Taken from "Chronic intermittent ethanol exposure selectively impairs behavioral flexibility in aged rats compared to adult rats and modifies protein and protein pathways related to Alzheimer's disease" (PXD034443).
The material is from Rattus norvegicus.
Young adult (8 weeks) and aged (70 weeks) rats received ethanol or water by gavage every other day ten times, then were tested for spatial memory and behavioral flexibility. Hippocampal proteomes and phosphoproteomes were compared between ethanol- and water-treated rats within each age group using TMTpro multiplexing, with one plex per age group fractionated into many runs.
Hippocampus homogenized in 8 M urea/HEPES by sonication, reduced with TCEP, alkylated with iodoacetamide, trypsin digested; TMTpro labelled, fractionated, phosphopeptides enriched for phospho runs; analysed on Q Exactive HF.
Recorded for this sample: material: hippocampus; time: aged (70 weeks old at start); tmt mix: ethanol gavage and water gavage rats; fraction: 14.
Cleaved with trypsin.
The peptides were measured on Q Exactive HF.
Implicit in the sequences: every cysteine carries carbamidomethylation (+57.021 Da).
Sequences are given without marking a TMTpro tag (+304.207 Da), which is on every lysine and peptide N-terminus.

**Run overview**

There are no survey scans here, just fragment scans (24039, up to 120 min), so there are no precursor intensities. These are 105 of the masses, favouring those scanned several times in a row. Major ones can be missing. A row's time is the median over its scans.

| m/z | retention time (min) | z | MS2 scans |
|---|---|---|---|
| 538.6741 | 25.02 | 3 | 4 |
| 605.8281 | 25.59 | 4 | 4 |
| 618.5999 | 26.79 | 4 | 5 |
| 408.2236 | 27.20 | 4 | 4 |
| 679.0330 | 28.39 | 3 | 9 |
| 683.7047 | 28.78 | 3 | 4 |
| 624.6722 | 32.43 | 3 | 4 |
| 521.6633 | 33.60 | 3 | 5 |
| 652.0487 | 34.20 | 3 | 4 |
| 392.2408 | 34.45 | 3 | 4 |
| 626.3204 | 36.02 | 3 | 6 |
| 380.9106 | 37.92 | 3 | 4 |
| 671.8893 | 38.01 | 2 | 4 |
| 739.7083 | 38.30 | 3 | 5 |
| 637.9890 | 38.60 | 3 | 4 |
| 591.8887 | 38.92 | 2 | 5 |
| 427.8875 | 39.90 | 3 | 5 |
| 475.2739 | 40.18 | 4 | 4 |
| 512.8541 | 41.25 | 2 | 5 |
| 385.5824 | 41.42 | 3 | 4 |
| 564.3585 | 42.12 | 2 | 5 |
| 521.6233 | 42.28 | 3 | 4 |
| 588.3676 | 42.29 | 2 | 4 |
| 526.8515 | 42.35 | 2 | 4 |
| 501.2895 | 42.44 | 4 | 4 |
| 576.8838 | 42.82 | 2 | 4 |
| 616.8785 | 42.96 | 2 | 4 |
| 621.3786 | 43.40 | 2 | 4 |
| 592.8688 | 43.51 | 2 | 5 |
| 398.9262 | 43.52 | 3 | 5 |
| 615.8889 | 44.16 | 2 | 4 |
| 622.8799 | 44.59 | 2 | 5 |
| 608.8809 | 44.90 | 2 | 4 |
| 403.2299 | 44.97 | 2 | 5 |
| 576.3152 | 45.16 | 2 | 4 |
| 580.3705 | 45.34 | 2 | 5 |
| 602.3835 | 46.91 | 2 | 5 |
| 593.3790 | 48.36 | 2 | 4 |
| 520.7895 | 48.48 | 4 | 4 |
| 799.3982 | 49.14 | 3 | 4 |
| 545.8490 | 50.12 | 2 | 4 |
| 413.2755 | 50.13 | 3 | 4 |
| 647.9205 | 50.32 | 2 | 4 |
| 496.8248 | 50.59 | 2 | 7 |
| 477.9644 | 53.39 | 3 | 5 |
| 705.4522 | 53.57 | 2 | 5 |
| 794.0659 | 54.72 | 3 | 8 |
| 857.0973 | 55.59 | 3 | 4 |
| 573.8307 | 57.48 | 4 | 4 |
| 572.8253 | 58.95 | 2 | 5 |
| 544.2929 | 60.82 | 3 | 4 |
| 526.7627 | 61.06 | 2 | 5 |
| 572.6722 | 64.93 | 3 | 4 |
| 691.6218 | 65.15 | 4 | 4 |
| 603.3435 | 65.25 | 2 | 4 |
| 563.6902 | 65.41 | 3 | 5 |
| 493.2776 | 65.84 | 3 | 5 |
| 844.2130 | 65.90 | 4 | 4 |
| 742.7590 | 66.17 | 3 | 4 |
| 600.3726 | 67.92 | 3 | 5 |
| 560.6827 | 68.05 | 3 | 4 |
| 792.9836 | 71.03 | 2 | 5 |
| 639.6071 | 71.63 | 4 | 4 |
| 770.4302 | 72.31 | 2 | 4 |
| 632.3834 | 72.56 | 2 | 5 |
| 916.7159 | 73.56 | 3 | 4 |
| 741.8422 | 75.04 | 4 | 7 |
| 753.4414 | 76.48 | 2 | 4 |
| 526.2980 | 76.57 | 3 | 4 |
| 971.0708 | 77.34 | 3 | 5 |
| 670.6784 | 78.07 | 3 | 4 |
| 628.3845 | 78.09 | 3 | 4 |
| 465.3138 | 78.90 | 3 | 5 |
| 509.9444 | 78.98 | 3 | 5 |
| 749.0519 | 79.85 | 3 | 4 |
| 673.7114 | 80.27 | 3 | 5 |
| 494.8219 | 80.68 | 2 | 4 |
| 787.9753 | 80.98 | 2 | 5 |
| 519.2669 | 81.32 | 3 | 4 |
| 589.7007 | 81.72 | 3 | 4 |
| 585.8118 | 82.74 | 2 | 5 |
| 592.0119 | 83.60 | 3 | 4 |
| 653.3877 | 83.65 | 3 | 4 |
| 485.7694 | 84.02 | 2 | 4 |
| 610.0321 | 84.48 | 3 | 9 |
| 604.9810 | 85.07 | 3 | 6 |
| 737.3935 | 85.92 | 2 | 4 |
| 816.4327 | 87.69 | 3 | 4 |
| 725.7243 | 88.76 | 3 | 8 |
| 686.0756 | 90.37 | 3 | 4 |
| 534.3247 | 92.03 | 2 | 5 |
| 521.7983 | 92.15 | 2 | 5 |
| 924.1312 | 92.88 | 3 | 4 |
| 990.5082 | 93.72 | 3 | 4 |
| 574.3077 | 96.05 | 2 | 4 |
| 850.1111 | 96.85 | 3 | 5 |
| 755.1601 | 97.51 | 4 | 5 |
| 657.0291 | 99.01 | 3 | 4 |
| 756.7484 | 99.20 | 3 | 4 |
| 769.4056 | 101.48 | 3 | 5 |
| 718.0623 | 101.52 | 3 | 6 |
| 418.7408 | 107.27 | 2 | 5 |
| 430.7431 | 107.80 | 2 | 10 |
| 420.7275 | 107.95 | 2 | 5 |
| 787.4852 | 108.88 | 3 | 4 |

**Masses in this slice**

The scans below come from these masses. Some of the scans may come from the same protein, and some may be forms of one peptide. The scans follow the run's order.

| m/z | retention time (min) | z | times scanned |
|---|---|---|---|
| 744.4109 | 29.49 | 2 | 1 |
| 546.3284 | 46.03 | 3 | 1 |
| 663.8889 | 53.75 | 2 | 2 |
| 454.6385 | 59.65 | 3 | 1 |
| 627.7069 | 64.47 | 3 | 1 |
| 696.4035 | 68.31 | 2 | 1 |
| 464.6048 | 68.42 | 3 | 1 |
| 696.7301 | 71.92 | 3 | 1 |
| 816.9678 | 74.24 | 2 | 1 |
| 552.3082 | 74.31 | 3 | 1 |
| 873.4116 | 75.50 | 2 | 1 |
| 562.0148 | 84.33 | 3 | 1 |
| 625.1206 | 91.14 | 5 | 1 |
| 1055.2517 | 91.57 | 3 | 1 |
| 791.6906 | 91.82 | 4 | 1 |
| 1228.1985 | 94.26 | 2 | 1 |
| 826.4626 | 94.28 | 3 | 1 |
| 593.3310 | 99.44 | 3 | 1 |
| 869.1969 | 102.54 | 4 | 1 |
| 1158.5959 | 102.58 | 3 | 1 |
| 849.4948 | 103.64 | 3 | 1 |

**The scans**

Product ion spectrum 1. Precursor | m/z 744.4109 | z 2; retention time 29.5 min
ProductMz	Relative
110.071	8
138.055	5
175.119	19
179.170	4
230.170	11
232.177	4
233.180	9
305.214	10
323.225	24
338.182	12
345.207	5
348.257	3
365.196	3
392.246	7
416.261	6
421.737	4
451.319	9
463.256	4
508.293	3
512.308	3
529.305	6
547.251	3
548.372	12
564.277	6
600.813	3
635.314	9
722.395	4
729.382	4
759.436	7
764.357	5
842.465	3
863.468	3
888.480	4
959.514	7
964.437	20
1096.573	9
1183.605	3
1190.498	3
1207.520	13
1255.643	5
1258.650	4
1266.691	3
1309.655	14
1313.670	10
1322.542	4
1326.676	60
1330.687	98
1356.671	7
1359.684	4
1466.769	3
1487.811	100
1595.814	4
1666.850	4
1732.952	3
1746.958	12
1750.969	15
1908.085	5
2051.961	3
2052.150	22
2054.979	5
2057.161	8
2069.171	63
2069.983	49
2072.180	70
Interpreted peaks:
y1+ +R	175.119
y3+ +QI	416.261
y6+ +LTE	759.436
y7+ +E	888.480
y8+ +A	959.514
y9+ +H	1096.573
b1+ +S	392.246
b2+ +H	529.305
b4+ +AE	729.382
b5+ +L	842.465
b5++	421.737
b8++ +TEQ	600.813
b6-H2O++	463.256
precursor+	1487.811
immonium H	110.071
whole tag	305.214
Peptide candidates:
#1 SHAELTEQIR (prob. 0.90)

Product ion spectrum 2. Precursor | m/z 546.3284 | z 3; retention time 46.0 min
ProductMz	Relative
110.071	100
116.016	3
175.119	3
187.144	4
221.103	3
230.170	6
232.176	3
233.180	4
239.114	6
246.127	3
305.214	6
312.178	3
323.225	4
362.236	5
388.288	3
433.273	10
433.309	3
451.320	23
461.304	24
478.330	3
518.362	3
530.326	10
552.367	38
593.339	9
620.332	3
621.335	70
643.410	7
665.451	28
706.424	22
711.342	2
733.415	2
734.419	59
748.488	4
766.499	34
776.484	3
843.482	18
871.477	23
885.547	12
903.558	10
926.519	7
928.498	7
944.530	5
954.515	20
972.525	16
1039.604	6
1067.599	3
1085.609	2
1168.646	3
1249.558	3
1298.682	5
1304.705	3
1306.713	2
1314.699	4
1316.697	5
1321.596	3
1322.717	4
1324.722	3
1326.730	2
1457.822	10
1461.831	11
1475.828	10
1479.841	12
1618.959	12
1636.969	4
Interpreted peaks:
y1+ +K	451.320
y2+ +T	552.367
y3+ +L	665.451
y4+ +T	766.499
y5+ +H	903.558
b1+ +G	362.236
b2+ +V	461.304
b3+ +C	621.335
b4+ +I	734.419
b5+ +H	871.477
b6+ +T	972.525
b7+ +L	1085.609
y4-H2O+	748.488
y5-H2O+	885.547
b6-H2O+	954.515
b7-H2O+	1067.599
b8-H2O+	1168.646
a2+	433.309
a3+	593.339
a4+	706.424
a5+	843.482
a6+	944.530
precursor+	1636.969
internal HT-H2O	221.103
internal HT	239.114
immonium H	110.071
whole tag	305.214
Peptide candidates:
#1 GVCIHTLTK (prob. 0.99)

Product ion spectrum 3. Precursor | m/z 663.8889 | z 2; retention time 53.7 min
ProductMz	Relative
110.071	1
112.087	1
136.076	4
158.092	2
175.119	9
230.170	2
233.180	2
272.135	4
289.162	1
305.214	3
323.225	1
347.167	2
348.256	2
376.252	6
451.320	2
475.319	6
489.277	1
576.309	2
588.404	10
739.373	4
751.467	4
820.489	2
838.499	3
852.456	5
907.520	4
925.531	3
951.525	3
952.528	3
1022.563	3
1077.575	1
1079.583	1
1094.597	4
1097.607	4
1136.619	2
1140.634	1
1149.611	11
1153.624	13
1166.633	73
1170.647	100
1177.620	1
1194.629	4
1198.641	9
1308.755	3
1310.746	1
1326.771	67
Interpreted peaks:
y1+ +R	175.119
y2+ +N	289.162
y4+ +SL	489.277
y5+ +S	576.309
y6+ +Y	739.373
y7+ +L	852.456
y8+ +V	951.525
b1+ +A	376.252
b2+ +V	475.319
b3+ +L	588.404
b4+ +Y	751.467
b5+ +S	838.499
b6+ +S	925.531
y1-NH3+	158.092
y2-NH3+	272.135
b5-H2O+	820.489
b6-H2O+	907.520
a1+	348.256
precursor+	1326.771
immonium R-NH3	112.087
immonium Y	136.076
whole tag	305.214
y8+ 13C	952.528
Peptide candidates:
#1 AVLYSSLNR (prob. 0.99)

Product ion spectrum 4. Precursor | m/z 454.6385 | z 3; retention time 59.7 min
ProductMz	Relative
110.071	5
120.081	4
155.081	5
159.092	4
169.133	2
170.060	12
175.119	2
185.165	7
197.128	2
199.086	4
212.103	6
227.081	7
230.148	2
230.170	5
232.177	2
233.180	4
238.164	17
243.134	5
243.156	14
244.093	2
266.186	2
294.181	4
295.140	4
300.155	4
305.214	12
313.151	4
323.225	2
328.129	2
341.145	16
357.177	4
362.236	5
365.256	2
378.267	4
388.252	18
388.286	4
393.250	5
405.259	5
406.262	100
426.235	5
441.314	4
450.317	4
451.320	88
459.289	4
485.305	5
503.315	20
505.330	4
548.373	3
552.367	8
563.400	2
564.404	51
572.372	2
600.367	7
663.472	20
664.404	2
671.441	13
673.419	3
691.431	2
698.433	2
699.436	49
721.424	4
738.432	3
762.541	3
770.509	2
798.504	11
Interpreted peaks:
y1+ +K	451.320
y2+ +I	564.404
y3+ +V	663.472
y4+ +V	762.541
b1+ +T	406.262
b2+ +P	503.315
b3+ +P	600.367
b4+ +V	699.436
b5+ +V	798.504
b2-H2O+	485.305
a1+	378.267
a3+	572.372
a4+	671.441
a5+	770.509
internal PV-CO	169.133
internal PV	197.128
internal PPV	294.181
internal PPVV	393.250
whole tag	305.214
Peptide candidates:
#1 TPPVVIK (prob. 0.99)

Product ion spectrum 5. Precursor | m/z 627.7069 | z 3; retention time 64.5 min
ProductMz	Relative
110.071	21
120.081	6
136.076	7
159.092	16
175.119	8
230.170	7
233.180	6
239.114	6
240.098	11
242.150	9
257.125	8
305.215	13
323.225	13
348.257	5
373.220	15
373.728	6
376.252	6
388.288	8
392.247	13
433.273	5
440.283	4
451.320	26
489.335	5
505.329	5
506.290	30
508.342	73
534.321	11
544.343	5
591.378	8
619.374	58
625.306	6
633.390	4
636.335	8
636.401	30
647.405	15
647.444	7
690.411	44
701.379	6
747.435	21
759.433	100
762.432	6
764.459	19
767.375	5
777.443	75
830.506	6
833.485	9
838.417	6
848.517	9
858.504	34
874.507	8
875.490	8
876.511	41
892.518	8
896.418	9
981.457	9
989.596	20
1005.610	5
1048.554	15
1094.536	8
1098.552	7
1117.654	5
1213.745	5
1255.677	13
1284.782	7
Interpreted peaks:
y1+ +K	451.320
y2+ +G	508.342
y3+ +Q	636.401
y4+ +Q	764.459
y5+ +Q	892.518
y6+ +L	1005.610
b1+ +S	392.247
b2+ +N	506.290
b3+ +L	619.374
b4+ +A	690.411
b5+ +S	777.443
b6+ +V	876.511
b7+ +L	989.596
b8+ +Q	1117.654
y4-NH3+	747.435
y5-NH3+	875.490
b5-H2O+	759.433
b6-H2O+	858.504
a3+	591.378
a6+	848.517
internal LQ	242.150
internal QQ	257.125
whole tag	305.215
Peptide candidates:
#1 SNLASVLQQQGK (prob. 0.99)

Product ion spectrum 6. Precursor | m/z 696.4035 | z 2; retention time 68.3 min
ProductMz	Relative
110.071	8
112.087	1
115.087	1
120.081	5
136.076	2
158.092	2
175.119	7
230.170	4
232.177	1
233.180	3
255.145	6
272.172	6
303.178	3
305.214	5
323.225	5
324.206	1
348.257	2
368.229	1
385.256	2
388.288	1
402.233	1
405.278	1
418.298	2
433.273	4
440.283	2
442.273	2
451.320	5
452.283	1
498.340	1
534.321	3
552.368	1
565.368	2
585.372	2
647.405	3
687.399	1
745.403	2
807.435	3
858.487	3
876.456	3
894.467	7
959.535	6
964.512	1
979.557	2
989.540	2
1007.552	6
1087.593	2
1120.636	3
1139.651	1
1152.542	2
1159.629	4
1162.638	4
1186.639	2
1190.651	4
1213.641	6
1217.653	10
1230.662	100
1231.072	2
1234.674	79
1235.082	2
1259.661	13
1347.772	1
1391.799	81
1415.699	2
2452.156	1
Interpreted peaks:
y1+ +R	175.119
y2+ +P	272.172
y3+ +L	385.256
y4+ +L	498.340
y5+ +S	585.372
y6+ +C	745.403
y7+ +L	858.487
y8+ +T	959.535
b1+ +Q	433.273
b2+ +T	534.321
b3+ +L	647.405
b4+ +C	807.435
b5+ +S	894.467
b6+ +L	1007.552
b7+ +L	1120.636
y1-NH3+	158.092
y2-NH3+	255.145
y3-NH3+	368.229
b5-H2O+	876.456
b6-H2O+	989.540
a1+	405.278
a6+	979.557
precursor-H2O++	687.399
precursor+	1391.799
immonium R-NH3	112.087
whole tag	305.214
Peptide candidates:
#1 QTLCSLLPR (prob. 0.99)

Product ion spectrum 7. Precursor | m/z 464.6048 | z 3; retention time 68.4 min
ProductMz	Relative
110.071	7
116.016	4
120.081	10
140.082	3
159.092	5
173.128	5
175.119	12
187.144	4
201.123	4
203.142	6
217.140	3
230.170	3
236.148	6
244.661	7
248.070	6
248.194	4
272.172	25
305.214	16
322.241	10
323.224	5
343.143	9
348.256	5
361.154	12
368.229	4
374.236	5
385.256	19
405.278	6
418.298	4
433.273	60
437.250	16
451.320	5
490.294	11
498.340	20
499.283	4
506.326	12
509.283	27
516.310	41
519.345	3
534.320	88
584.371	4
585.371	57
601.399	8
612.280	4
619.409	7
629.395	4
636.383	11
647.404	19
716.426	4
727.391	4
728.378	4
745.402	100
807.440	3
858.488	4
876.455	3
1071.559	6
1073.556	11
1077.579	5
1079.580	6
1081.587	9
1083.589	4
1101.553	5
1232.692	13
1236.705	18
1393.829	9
Same neutral mass as scan 6, in a different charge state and at about the same time. Recurring here: scan 6's b4+, y1+, y2+, y3+, y4+, y5+, y6+ and y7+.
Interpreted peaks:
y1+ +R	175.119
y2+ +P	272.172
y3+ +L	385.256
y4+ +L	498.340
y5+ +S	585.371
y6+ +C	745.402
y7+ +L	858.488
b1+ +Q	433.273
b2+ +T	534.320
b3+ +L	647.404
b4+ +C	807.440
y3-NH3+	368.229
y6-H2O+	727.391
y6-NH3+	728.378
b2-H2O+	516.310
b3-H2O+	629.395
b5-H2O+	876.455
a1+	405.278
a2+	506.326
a3+	619.409
internal SL-CO	173.128
internal SL	201.123
internal CS	248.070
internal LCS-H2O	343.143
internal LCS	361.154
whole tag	305.214
Peptide candidates:
#1 QTLCSLLPR (prob. 0.99)

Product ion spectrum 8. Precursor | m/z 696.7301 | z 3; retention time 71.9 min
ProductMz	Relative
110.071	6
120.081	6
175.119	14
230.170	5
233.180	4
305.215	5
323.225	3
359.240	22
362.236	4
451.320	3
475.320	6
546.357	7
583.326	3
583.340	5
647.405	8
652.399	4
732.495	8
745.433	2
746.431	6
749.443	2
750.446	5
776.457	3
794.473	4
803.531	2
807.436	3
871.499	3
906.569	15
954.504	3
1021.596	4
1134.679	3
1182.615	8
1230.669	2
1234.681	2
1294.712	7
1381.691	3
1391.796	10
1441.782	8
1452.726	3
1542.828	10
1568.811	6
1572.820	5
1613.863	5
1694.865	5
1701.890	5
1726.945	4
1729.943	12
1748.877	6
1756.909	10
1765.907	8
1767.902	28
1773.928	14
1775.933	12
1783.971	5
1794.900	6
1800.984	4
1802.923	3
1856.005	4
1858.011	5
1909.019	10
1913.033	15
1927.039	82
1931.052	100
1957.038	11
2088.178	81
Interpreted peaks:
y1+ +R	175.119
y3+ +AL	359.240
y5+ +KD	906.569
y6+ +D	1021.596
y7+ +L	1134.679
y8+ +C	1294.712
y9+ +F	1441.782
y10+ +T	1542.828
y11+ +A	1613.863
y11++	807.436
y12+ +L	1726.945
b1+ +G	362.236
b2+ +L	475.320
b3+ +A	546.357
b4+ +T	647.405
b5+ +F	794.473
b6+ +C	954.504
b8+ +LD	1182.615
b10+ +KD	1729.943
b11+ +A	1800.984
b5-H2O+	776.457
precursor+	2088.178
immonium F	120.081
whole tag	305.215
Peptide candidates:
#1 GLATFCLDKDALR (prob. 0.99)

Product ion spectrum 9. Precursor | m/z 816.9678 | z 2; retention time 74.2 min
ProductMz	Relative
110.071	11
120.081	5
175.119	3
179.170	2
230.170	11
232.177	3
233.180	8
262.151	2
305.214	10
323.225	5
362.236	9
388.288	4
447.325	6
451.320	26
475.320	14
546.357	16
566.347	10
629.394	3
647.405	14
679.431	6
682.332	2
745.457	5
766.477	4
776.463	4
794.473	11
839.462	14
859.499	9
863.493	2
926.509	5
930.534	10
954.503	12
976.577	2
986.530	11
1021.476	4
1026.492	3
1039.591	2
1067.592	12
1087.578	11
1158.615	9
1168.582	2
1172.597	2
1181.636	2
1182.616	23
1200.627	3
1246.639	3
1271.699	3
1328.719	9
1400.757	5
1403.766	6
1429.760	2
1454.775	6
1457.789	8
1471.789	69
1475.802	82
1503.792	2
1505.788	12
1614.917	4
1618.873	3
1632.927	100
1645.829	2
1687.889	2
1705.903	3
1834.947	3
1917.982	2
Compared with scan 8, this peptide measures about 455.25 Da lighter. Recurring here: that scan's b1+, b2+, b3+, b4+, b5+, b6+ and b8+. Moved by the same mass: that scan's y5+ to 451.320 (y1+ here), y6+ to 566.347 (y2+ here), y7+ to 679.431 (y3+ here), y8+ to 839.462 (y4+ here), y9+ to 986.530 (y5+ here).
Interpreted peaks:
y1+ +K	451.320
y2+ +D	566.347
y3+ +L	679.431
y4+ +C	839.462
y5+ +F	986.530
y6+ +T	1087.578
y7+ +A	1158.615
y8+ +L	1271.699
b1+ +G	362.236
b2+ +L	475.320
b3+ +A	546.357
b4+ +T	647.405
b5+ +F	794.473
b6+ +C	954.503
b7+ +L	1067.592
b8+ +D	1182.616
b4-H2O+	629.394
b5-H2O+	776.463
a2+	447.325
a5+	766.477
a6+	926.509
a7+	1039.591
precursor+	1632.927
immonium F	120.081
whole tag	305.214
Peptide candidates:
#1 GLATFCLDK (prob. 0.99)

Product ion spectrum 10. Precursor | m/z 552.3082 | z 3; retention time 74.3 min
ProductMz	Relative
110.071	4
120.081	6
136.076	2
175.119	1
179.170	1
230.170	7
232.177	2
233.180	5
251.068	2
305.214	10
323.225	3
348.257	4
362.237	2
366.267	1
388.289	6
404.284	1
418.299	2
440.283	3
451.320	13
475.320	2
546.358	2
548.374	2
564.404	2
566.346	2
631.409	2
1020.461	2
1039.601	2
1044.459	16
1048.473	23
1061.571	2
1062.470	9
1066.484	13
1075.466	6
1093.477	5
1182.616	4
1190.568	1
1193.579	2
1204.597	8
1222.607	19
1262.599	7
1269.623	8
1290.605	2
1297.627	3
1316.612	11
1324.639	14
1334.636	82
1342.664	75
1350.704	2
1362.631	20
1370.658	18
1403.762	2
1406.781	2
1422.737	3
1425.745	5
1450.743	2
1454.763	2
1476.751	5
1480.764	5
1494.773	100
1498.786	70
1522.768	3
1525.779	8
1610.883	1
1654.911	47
Interpreted peaks: none
Peptide candidates: unidentified

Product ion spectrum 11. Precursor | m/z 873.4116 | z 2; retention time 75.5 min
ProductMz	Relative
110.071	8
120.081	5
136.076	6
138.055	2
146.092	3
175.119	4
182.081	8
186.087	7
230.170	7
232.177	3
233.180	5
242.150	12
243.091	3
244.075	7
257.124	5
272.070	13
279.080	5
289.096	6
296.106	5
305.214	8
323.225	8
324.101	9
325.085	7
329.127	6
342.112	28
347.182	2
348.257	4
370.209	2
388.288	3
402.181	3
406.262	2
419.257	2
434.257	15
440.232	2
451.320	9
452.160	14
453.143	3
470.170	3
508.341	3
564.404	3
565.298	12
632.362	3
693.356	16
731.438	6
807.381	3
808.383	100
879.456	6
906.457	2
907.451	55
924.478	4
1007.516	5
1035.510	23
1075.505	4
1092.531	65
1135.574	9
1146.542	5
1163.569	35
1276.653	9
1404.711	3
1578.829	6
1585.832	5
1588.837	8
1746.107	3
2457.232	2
Interpreted peaks:
y1+ +Y	182.081
y2+ +C	342.112
y3+ +Q	470.170
b1+ +E	434.257
b2+ +M	565.298
b3+ +Q	693.356
b4+ +D	808.383
b5+ +V	907.451
b6+ +Q	1035.510
b7+ +G	1092.531
b8+ +A	1163.569
b9+ +L	1276.653
b10+ +Q	1404.711
y2-H2O+	324.101
y3-H2O+	452.160
y3-NH3+	453.143
b7-NH3+	1075.505
b8-NH3+	1146.542
a1+	406.262
a5+	879.456
a6+	1007.516
a8+	1135.574
internal QG	186.087
internal LQ	242.150
internal QGA	257.124
internal QC	289.096
internal QGAL	370.209
internal LQC	402.181
immonium Y	136.076
whole tag	305.214
Peptide candidates:
#1 EMQDVQGALQCY (prob. 0.99)

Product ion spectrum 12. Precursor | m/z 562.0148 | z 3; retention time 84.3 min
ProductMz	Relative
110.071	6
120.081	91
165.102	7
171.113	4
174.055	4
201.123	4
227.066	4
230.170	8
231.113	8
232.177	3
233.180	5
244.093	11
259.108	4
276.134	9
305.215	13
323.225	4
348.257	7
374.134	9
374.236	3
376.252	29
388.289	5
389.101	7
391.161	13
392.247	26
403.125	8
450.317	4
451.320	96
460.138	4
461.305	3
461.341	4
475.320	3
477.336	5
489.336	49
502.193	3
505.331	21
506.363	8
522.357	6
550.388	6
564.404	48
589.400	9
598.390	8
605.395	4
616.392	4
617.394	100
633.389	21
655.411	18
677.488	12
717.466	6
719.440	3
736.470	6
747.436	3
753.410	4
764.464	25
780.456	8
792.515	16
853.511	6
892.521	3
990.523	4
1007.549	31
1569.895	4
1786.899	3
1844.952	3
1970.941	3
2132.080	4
Interpreted peaks:
y1+ +K	451.320
y2+ +I	564.404
y3+ +L	677.488
y4+ +D	792.515
b1+ +A	376.252
b2+ +L	489.336
b3+ +Q	617.394
b4+ +F	764.464
b5+ +Q	892.521
b6+ +D	1007.549
b4-NH3+	747.436
b6-NH3+	990.523
a1+	348.257
a2+	461.341
a3+	589.400
a4+	736.470
internal QD	244.093
internal QF	276.134
internal FQD	391.161
immonium F	120.081
whole tag	305.215
Peptide candidates:
#1 ALQFQDLIK (prob. 0.99)

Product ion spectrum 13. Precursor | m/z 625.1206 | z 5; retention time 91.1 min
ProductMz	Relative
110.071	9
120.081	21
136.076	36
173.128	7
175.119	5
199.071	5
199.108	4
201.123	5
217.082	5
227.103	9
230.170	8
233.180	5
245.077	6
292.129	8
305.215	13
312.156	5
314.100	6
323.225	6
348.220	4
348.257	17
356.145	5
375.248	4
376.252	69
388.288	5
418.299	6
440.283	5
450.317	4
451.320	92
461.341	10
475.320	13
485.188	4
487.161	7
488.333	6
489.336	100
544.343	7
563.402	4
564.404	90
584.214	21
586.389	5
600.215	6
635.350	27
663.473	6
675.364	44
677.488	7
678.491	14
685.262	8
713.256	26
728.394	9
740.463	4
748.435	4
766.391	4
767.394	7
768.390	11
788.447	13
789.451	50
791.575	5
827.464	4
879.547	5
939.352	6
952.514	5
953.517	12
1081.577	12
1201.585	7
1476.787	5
Interpreted peaks:
y1+ +K	451.320
y2+ +I	564.404
y3+ +V	663.473
y5+ +DT	879.547
b1+ +A	376.252
b2+ +I	489.336
b3+ +P	586.389
b5+ +PG	740.463
b9+	1201.585
a1+	348.257
a2+	461.341
internal SI-CO	173.128
internal ES-H2O	199.071
internal EP-CO	199.108
internal SI	201.123
internal ES	217.082
internal EP	227.103
internal DE	245.077
internal EPE	356.145
internal EPEE	485.188
internal PGCGD	487.161
internal PPGCGD	584.214
internal PEEED	600.215
whole tag	305.215
Peptide candidates:
#1 AIPPGCGDEPEEEDESILDTVIK (prob. 0.90)

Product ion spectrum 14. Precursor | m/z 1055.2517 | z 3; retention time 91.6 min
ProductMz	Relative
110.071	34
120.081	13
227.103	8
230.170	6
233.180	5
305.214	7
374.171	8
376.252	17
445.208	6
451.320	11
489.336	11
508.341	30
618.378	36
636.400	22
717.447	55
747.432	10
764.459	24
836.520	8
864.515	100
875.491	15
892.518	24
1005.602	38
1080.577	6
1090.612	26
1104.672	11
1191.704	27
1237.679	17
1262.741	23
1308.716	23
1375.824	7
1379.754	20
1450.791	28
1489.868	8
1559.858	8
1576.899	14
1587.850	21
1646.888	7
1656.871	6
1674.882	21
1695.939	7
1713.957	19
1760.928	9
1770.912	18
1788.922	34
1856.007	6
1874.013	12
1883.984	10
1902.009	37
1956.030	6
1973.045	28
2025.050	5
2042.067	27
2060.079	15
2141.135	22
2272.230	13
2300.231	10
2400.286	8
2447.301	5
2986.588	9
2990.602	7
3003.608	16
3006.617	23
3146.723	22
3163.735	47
Compared with scan 5, this peptide measures about 1282.63 Da heavier. Shared peaks include that scan's y1+, y2+, y3+, y4+, y5+ and y6+. Moved by the same mass: scan 5's b1+ to 1674.882 (b13+ here), b2+ to 1788.922 (b14+ here), b3+ to 1902.009 (b15+ here), b4+ to 1973.045 (b16+ here), b5+ to 2060.079 (b17+ here).
Interpreted peaks:
y1+ +K	451.320
y2+ +G	508.341
y3+ +Q	636.400
y4+ +Q	764.459
y5+ +Q	892.518
y6+ +L	1005.602
y7+ +V	1104.672
y8+ +S	1191.704
y9+ +A	1262.741
y10+ +L	1375.824
y11+ +N	1489.868
y12+ +S	1576.899
y13+ +H	1713.957
y19+	2300.231
y20+ +F	2447.301
b1+ +A	376.252
b2+ +L	489.336
b3+ +E	618.378
b4+ +V	717.447
b5+ +F	864.515
b7+ +PE	1090.612
b8+ +F	1237.679
b9+ +A	1308.716
b10+ +A	1379.754
b11+ +A	1450.791
b12+ +H	1587.850
b13+ +S	1674.882
b14+ +N	1788.922
b15+ +L	1902.009
b16+ +A	1973.045
b17+ +S	2060.079
b19+ +VL	2272.230
b20+ +Q	2400.286
y4-NH3+	747.432
y5-NH3+	875.491
y12-NH3+	1559.858
y13-H2O+	1695.939
b13-H2O+	1656.871
b14-H2O+	1770.912
b15-H2O+	1883.984
b16-NH3+	1956.030
b17-H2O+	2042.067
b18-H2O+	2141.135
a5+	836.520
a13+	1646.888
a14+	1760.928
a15+	1874.013
precursor+	3163.735
internal PE	227.103
internal FPE	374.171
internal PEFA	445.208
immonium H	110.071
immonium F	120.081
whole tag	305.214
Peptide candidates:
#1 ALEVFPEFAAAHSNLASVLQQQGK (prob. 0.99)

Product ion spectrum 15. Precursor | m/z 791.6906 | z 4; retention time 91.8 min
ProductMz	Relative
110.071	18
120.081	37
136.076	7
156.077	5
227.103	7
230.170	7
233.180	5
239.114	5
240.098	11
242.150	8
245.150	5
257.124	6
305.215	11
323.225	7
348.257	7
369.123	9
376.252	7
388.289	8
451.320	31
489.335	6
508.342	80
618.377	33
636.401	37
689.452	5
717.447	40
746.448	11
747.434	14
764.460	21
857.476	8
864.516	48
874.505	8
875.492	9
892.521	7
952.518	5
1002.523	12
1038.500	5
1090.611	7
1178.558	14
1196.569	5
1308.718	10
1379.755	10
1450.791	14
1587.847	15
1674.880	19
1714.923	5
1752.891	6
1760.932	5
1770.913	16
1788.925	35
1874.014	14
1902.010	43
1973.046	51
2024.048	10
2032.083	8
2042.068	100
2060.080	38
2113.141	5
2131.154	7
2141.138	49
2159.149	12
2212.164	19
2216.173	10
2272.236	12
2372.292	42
The same neutral mass as scan 14, in a different charge state and at about the same time. The peaks in common include scan 14's b16+, b17+, b19+, y1+, y2+, y3+, y4+ and y5+.
Interpreted peaks:
y1+ +K	451.320
y2+ +G	508.342
y3+ +Q	636.401
y4+ +Q	764.460
y5+ +Q	892.521
y13++	857.476
b1+ +A	376.252
b2+ +L	489.335
b3+ +E	618.377
b4+ +V	717.447
b5+ +F	864.516
b7+ +PE	1090.611
b9+ +FA	1308.718
b10+ +A	1379.755
b11+ +A	1450.791
b12+ +H	1587.847
b13+ +S	1674.880
b14+ +N	1788.925
b15+ +L	1902.010
b16+ +A	1973.046
b17+ +S	2060.080
b18+ +V	2159.149
b19+ +L	2272.236
y4-H2O+	746.448
y4-NH3+	747.434
y5-NH3+	875.492
b14-H2O+	1770.913
b17-H2O+	2042.068
b18-H2O+	2141.138
a1+	348.257
a4+	689.452
a14+	1760.932
a15+	1874.014
a17+	2032.083
a18+	2131.154
internal PE	227.103
internal LQ	242.150
internal QQ	257.124
immonium H	110.071
immonium F	120.081
whole tag	305.215
Peptide candidates:
#1 ALEVFPEFAAAHSNLASVLQQQGK (prob. 0.99)

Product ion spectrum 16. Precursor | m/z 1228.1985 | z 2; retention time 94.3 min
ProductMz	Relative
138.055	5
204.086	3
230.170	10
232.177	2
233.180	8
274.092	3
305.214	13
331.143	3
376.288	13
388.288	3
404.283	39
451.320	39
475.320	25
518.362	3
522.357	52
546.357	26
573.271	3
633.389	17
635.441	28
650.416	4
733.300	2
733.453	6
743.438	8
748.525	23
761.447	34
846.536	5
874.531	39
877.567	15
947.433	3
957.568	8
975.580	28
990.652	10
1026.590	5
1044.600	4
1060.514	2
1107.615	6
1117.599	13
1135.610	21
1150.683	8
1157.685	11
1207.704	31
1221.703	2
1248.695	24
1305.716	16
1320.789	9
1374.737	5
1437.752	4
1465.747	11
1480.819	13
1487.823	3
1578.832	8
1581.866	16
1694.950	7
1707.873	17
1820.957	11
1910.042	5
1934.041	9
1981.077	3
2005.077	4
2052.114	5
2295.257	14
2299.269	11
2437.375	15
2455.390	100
Interpreted peaks:
y1+ +K	451.320
y2+ +A	522.357
y3+ +I	635.441
y4+ +L	748.525
y5+ +E	877.567
y6+ +L	990.652
y7+ +C	1150.683
y8+ +G	1207.704
y9+ +L	1320.789
y10+ +C	1480.819
y11+ +T	1581.866
y12+ +L	1694.950
y14+ +SQ	1910.042
y15+ +A	1981.077
y16+ +A	2052.114
b1+ +V	404.283
b2+ +A	475.320
b3+ +A	546.357
b4+ +S	633.389
b5+ +Q	761.447
b6+ +L	874.531
b7+ +T	975.580
b8+ +C	1135.610
b9+ +L	1248.695
b10+ +G	1305.716
b11+ +C	1465.747
b12+ +L	1578.832
b13+ +E	1707.873
b14+ +L	1820.957
b15+ +I	1934.041
b16+ +A	2005.077
b5-H2O+	743.438
b7-H2O+	957.568
b8-H2O+	1117.599
a1+	376.288
a3+	518.362
a5+	733.453
a6+	846.536
a8+	1107.615
a11+	1437.752
precursor+	2455.390
internal CLG	331.143
whole tag	305.214
Peptide candidates:
#1 VAASQLTCLGCLELIAK (prob. 0.99)

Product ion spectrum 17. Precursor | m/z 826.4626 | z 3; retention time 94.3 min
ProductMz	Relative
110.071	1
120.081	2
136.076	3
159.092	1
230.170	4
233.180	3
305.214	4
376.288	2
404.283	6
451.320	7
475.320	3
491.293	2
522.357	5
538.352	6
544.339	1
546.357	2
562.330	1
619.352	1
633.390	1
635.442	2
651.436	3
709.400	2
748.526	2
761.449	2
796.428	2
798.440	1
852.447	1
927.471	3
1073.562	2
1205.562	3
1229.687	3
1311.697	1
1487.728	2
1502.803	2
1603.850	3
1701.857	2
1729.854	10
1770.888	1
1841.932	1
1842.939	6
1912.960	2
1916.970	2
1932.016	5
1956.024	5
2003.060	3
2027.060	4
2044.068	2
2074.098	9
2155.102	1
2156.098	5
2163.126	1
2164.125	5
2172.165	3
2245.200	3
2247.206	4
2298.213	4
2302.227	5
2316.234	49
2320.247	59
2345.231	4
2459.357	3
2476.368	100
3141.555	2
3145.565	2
Against scan 16, the neutral mass is about 21.98 Da heavier. The peaks in common include scan 16's b2+, b3+, b4+, b5+, y1+, y2+, y3+ and y4+. Moved by the same mass: that scan's b13+ to 1729.854, b14+ to 1842.939, b15+ to 1956.024, b16+ to 2027.060, y8+ to 1229.687.
Interpreted peaks:
y1+ +K	451.320
y2+ +A	522.357
y3+ +I	635.442
y4+ +L	748.526
y8+	1229.687
y10+ +CL	1502.803
y11+ +T	1603.850
y14+ +SQL	1932.016
y15+ +A	2003.060
y16+ +A	2074.098
b1+ +V	404.283
b2+ +A	475.320
b3+ +A	546.357
b4+ +S	633.390
b5+ +Q	761.449
b13+	1729.854
b14+ +L	1842.939
b15+ +I	1956.024
b16+ +A	2027.060
a1+	376.288
a13+	1701.857
whole tag	305.214
Peptide candidates:
#1 VAASQLTCLGCLELIAK with a sodium ion in place of a proton (+21.982 Da); the site is not settled (prob. 0.90)

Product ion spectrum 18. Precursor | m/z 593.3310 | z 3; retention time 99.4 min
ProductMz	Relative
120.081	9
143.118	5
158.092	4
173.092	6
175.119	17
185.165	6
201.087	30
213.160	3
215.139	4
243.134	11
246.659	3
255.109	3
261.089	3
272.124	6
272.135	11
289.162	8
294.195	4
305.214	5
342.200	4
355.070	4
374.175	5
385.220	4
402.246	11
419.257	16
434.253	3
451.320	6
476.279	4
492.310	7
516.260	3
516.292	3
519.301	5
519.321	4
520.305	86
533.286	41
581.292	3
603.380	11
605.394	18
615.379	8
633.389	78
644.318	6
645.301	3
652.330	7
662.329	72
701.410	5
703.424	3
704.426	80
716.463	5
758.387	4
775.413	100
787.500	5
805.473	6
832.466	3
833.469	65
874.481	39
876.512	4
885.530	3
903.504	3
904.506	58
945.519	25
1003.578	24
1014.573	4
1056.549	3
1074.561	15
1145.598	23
Interpreted peaks:
y1+ +R	175.119
y2+ +N	289.162
y3+ +I	402.246
y4+ +M	533.286
y5+ +E	662.329
y6+ +I	775.413
y7+ +V	874.481
y8+ +A	945.519
y9+ +E	1074.561
y10+ +A	1145.598
b1+ +N	419.257
b2+ +T	520.305
b3+ +I	633.389
b4+ +A	704.426
b5+ +E	833.469
b6+ +A	904.506
b7+ +V	1003.578
y1-NH3+	158.092
y2-NH3+	272.135
y3-NH3+	385.220
y4-NH3+	516.260
y5-H2O+	644.318
y5-NH3+	645.301
y6-NH3+	758.387
y9-H2O+	1056.549
b3-H2O+	615.379
a2+	492.310
a3+	605.394
a5+	805.473
a6+	876.512
internal AE-CO	173.092
internal VI-CO	185.165
internal AE	201.087
internal VI	213.160
internal TI	215.139
internal IE	243.134
internal EM	261.089
internal AEA	272.124
internal VIE	342.200
internal IEM	374.175
whole tag	305.214
Peptide candidates:
#1 NTIAEAVIEMINR (prob. 0.99)

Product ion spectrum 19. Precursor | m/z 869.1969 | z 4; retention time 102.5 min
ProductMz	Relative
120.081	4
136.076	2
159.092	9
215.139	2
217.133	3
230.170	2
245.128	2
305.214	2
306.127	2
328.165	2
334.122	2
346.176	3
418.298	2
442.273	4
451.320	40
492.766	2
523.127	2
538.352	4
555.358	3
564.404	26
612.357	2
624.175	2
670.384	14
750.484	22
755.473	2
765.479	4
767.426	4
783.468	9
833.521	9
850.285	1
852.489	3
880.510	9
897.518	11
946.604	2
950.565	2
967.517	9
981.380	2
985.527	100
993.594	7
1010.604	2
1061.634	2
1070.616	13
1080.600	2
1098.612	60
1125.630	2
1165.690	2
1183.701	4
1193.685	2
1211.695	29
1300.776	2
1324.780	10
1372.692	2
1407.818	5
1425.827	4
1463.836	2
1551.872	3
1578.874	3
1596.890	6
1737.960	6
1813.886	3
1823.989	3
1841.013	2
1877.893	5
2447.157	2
Interpreted peaks:
y1+ +K	451.320
y2+ +L	564.404
y3+ +W	750.484
y4+ +M(+15.99)	897.518
y5+ +I	1010.604
y6+ +D	1125.630
y8+ +SC	1372.692
y12+	1877.893
b1+ +H	442.273
b2+ +L	555.358
b3+ +D	670.384
b4+ +L	783.468
b6+ +SD	985.527
b7+ +L	1098.612
b8+ +I	1211.695
b9+ +L	1324.780
b10+ +T	1425.827
b12+ +GN	1596.890
b14+ +PF	1841.013
y4-CH4SO+	833.521
y5-CH4SO+	946.604
y6-CH4SO+	1061.634
y12-CH4SO+	1813.886
b5-H2O+	852.489
b6-H2O+	967.517
b7-H2O+	1080.600
b8-H2O+	1193.685
b10-H2O+	1407.818
b12-H2O+	1578.874
b14-NH3+	1823.989
b19-NH3+	2447.157
a4+	755.473
a7+	1070.616
a8+	1183.701
internal LT	215.139
internal PF-CO	217.133
internal PF	245.128
internal M(+15.99)W-CO	306.127
internal PFT-H2O	328.165
internal M(+15.99)W	334.122
internal PFT	346.176
internal CSCD	523.127
immonium F	120.081
immonium W	159.092
whole tag	305.214
Peptide candidates:
#1 HLDLSDLILTGNPFTCSCDIM(+15.99)WLK (prob. 0.99)

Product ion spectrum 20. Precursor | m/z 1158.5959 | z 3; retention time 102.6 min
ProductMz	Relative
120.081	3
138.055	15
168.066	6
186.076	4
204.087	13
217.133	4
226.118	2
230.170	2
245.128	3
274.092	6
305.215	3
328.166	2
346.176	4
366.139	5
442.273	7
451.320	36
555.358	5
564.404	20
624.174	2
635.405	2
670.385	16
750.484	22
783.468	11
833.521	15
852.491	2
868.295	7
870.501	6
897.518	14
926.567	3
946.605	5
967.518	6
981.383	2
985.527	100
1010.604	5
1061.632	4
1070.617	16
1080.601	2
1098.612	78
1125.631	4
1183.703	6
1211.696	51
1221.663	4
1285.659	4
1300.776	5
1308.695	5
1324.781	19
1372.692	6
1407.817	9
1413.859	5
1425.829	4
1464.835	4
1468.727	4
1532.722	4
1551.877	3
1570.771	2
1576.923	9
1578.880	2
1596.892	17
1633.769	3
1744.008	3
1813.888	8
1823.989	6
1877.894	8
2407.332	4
The same neutral mass as scan 19, in a different charge state and at about the same time. Shared peaks include scan 19's y1+, y2+, y3+, y4+, y5+, y6+, y8+ and y12+.
Interpreted peaks:
y1+ +K	451.320
y2+ +L	564.404
y3+ +W	750.484
y4+ +M(+15.99)	897.518
y5+ +I	1010.604
y6+ +D	1125.631
y7+ +C	1285.659
y8+ +S	1372.692
y9+ +C	1532.722
y10+ +T	1633.769
y12+ +PF	1877.894
b1+ +H	442.273
b2+ +L	555.358
b3+ +D	670.385
b4+ +L	783.468
b5+ +S	870.501
b6+ +D	985.527
b7+ +L	1098.612
b8+ +I	1211.696
b9+ +L	1324.781
b10+ +T	1425.829
b12+ +GN	1596.892
y4-CH4SO+	833.521
y5-CH4SO+	946.605
y6-CH4SO+	1061.632
y7-CH4SO+	1221.663
y8-CH4SO+	1308.695
y9-CH4SO+	1468.727
y12-CH4SO+	1813.888
b5-H2O+	852.491
b6-H2O+	967.518
b7-H2O+	1080.601
b10-H2O+	1407.817
b11-H2O+	1464.835
b12-H2O+	1578.880
b14-NH3+	1823.989
a7+	1070.617
a8+	1183.703
internal PF-CO	217.133
internal PF	245.128
internal PFT-H2O	328.166
internal PFT	346.176
immonium F	120.081
whole tag	305.215
Peptide candidates:
#1 HLDLSDLILTGNPFTCSCDIM(+15.99)WLK (prob. 0.99)

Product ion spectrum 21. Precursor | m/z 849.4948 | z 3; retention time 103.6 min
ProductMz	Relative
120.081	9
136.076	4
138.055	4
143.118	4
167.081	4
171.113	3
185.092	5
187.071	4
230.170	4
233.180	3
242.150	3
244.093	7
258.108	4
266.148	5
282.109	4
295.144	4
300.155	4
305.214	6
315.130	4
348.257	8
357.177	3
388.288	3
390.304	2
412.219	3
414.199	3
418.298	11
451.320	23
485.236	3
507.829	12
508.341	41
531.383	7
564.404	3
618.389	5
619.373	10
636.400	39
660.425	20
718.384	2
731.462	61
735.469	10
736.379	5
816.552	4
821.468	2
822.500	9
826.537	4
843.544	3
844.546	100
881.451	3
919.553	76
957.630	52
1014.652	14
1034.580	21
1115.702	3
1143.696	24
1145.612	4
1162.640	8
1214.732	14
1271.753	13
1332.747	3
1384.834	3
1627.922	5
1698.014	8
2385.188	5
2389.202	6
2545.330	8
Interpreted peaks:
y1+ +K	451.320
y2+ +G	508.341
y3+ +Q	636.400
y4+ +V	735.469
y5+ +S	822.500
y6+ +P	919.553
y7+ +D	1034.580
y8+ +Q	1162.640
y10+ +GL	1332.747
b1+ +L	418.298
b2+ +L	531.383
b3+ +E	660.425
b4+ +A	731.462
b5+ +L	844.546
b6+ +L	957.630
b7+ +G	1014.652
b8+ +E	1143.696
b9+ +A	1214.732
b10+ +G	1271.753
b11+ +L	1384.834
b13+ +QD	1627.922
y3-H2O+	618.389
y3-NH3+	619.373
y8-NH3+	1145.612
b5-H2O+	826.537
a1+	390.304
a5+	816.552
a8+	1115.702
internal LG-CO	143.118
internal PS-H2O	167.081
internal LG	171.113
internal PS	185.092
internal GE	187.071
internal LQ	242.150
internal QD	244.093
internal GEA	258.108
internal LGE	300.155
internal GEAG	315.130
internal LQD	357.177
internal PSVQ	412.219
internal GLQD	414.199
whole tag	305.214
Peptide candidates:
#1 LLEALLGEAGLQDPSVQGK (prob. 0.99)

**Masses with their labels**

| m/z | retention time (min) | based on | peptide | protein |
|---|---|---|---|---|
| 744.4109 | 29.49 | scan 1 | SHAELTEQIR | Mia3 |
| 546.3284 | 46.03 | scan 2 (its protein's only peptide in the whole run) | GVCIHTLTK | Tbl1x (rests on one peptide) |
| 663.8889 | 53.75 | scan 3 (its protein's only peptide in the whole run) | AVLYSSLNR | Elfn2 (rests on one peptide) |
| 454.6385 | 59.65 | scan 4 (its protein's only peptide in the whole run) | TPPVVIK | Syap1 (rests on one peptide) |
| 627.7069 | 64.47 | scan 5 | SNLASVLQQQGK | Ogt |
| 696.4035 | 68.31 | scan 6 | QTLCSLLPR | Phkb |
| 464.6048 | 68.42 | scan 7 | QTLCSLLPR | Phkb |
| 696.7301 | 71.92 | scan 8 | GLATFCLDKDALR | Pgrmc2 |
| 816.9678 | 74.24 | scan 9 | GLATFCLDK | Pgrmc2 (or a close relative) |
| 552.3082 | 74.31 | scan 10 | unassigned | - |
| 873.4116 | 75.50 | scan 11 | EMQDVQGALQCY | Ogt |
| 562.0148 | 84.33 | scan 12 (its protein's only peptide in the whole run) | ALQFQDLIK | Igtp (rests on one peptide) |
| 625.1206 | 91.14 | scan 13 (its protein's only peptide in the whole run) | AIPPGCGDEPEEEDESILDTVIK | Cplx1 (rests on one peptide) |
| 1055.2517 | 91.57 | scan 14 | ALEVFPEFAAAHSNLASVLQQQGK | Ogt |
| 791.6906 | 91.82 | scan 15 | ALEVFPEFAAAHSNLASVLQQQGK | Ogt |
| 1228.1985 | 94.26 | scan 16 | VAASQLTCLGCLELIAK | Ogt |
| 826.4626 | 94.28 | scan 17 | VAASQLTCLGCLELIAK plus a sodium ion in place of a proton (+21.982 Da), site not determined | Ogt |
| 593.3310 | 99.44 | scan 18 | NTIAEAVIEMINR | Ogt |
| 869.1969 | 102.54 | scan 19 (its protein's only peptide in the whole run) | HLDLSDLILTGNPFTCSCDIM(+15.99)WLK | Ntrk2 (rests on one peptide) |
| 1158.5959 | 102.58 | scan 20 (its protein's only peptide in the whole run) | HLDLSDLILTGNPFTCSCDIM(+15.99)WLK | Ntrk2 (rests on one peptide) |
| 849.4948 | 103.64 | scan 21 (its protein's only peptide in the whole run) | LLEALLGEAGLQDPSVQGK | Abca7 (rests on one peptide) |

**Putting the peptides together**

- Scans 5, 11, 14, 15, 16, 17 and 18: 5 peptides of UDP-N-acetylglucosamine--peptide N-acetylglucosaminyltransferase 110 kDa subunit (Ogt, P56558). These scans cover residues 343-366, 397-408, 770-782 and 945-961 of its 1036 residues.
- Scans 8 and 9: 2 peptides of Membrane-associated progesterone receptor component 2 (Pgrmc2, Q5XIU9). These scans cover residues 148-160 of its 217 residues. 1 of the peptides could also come from a close relative.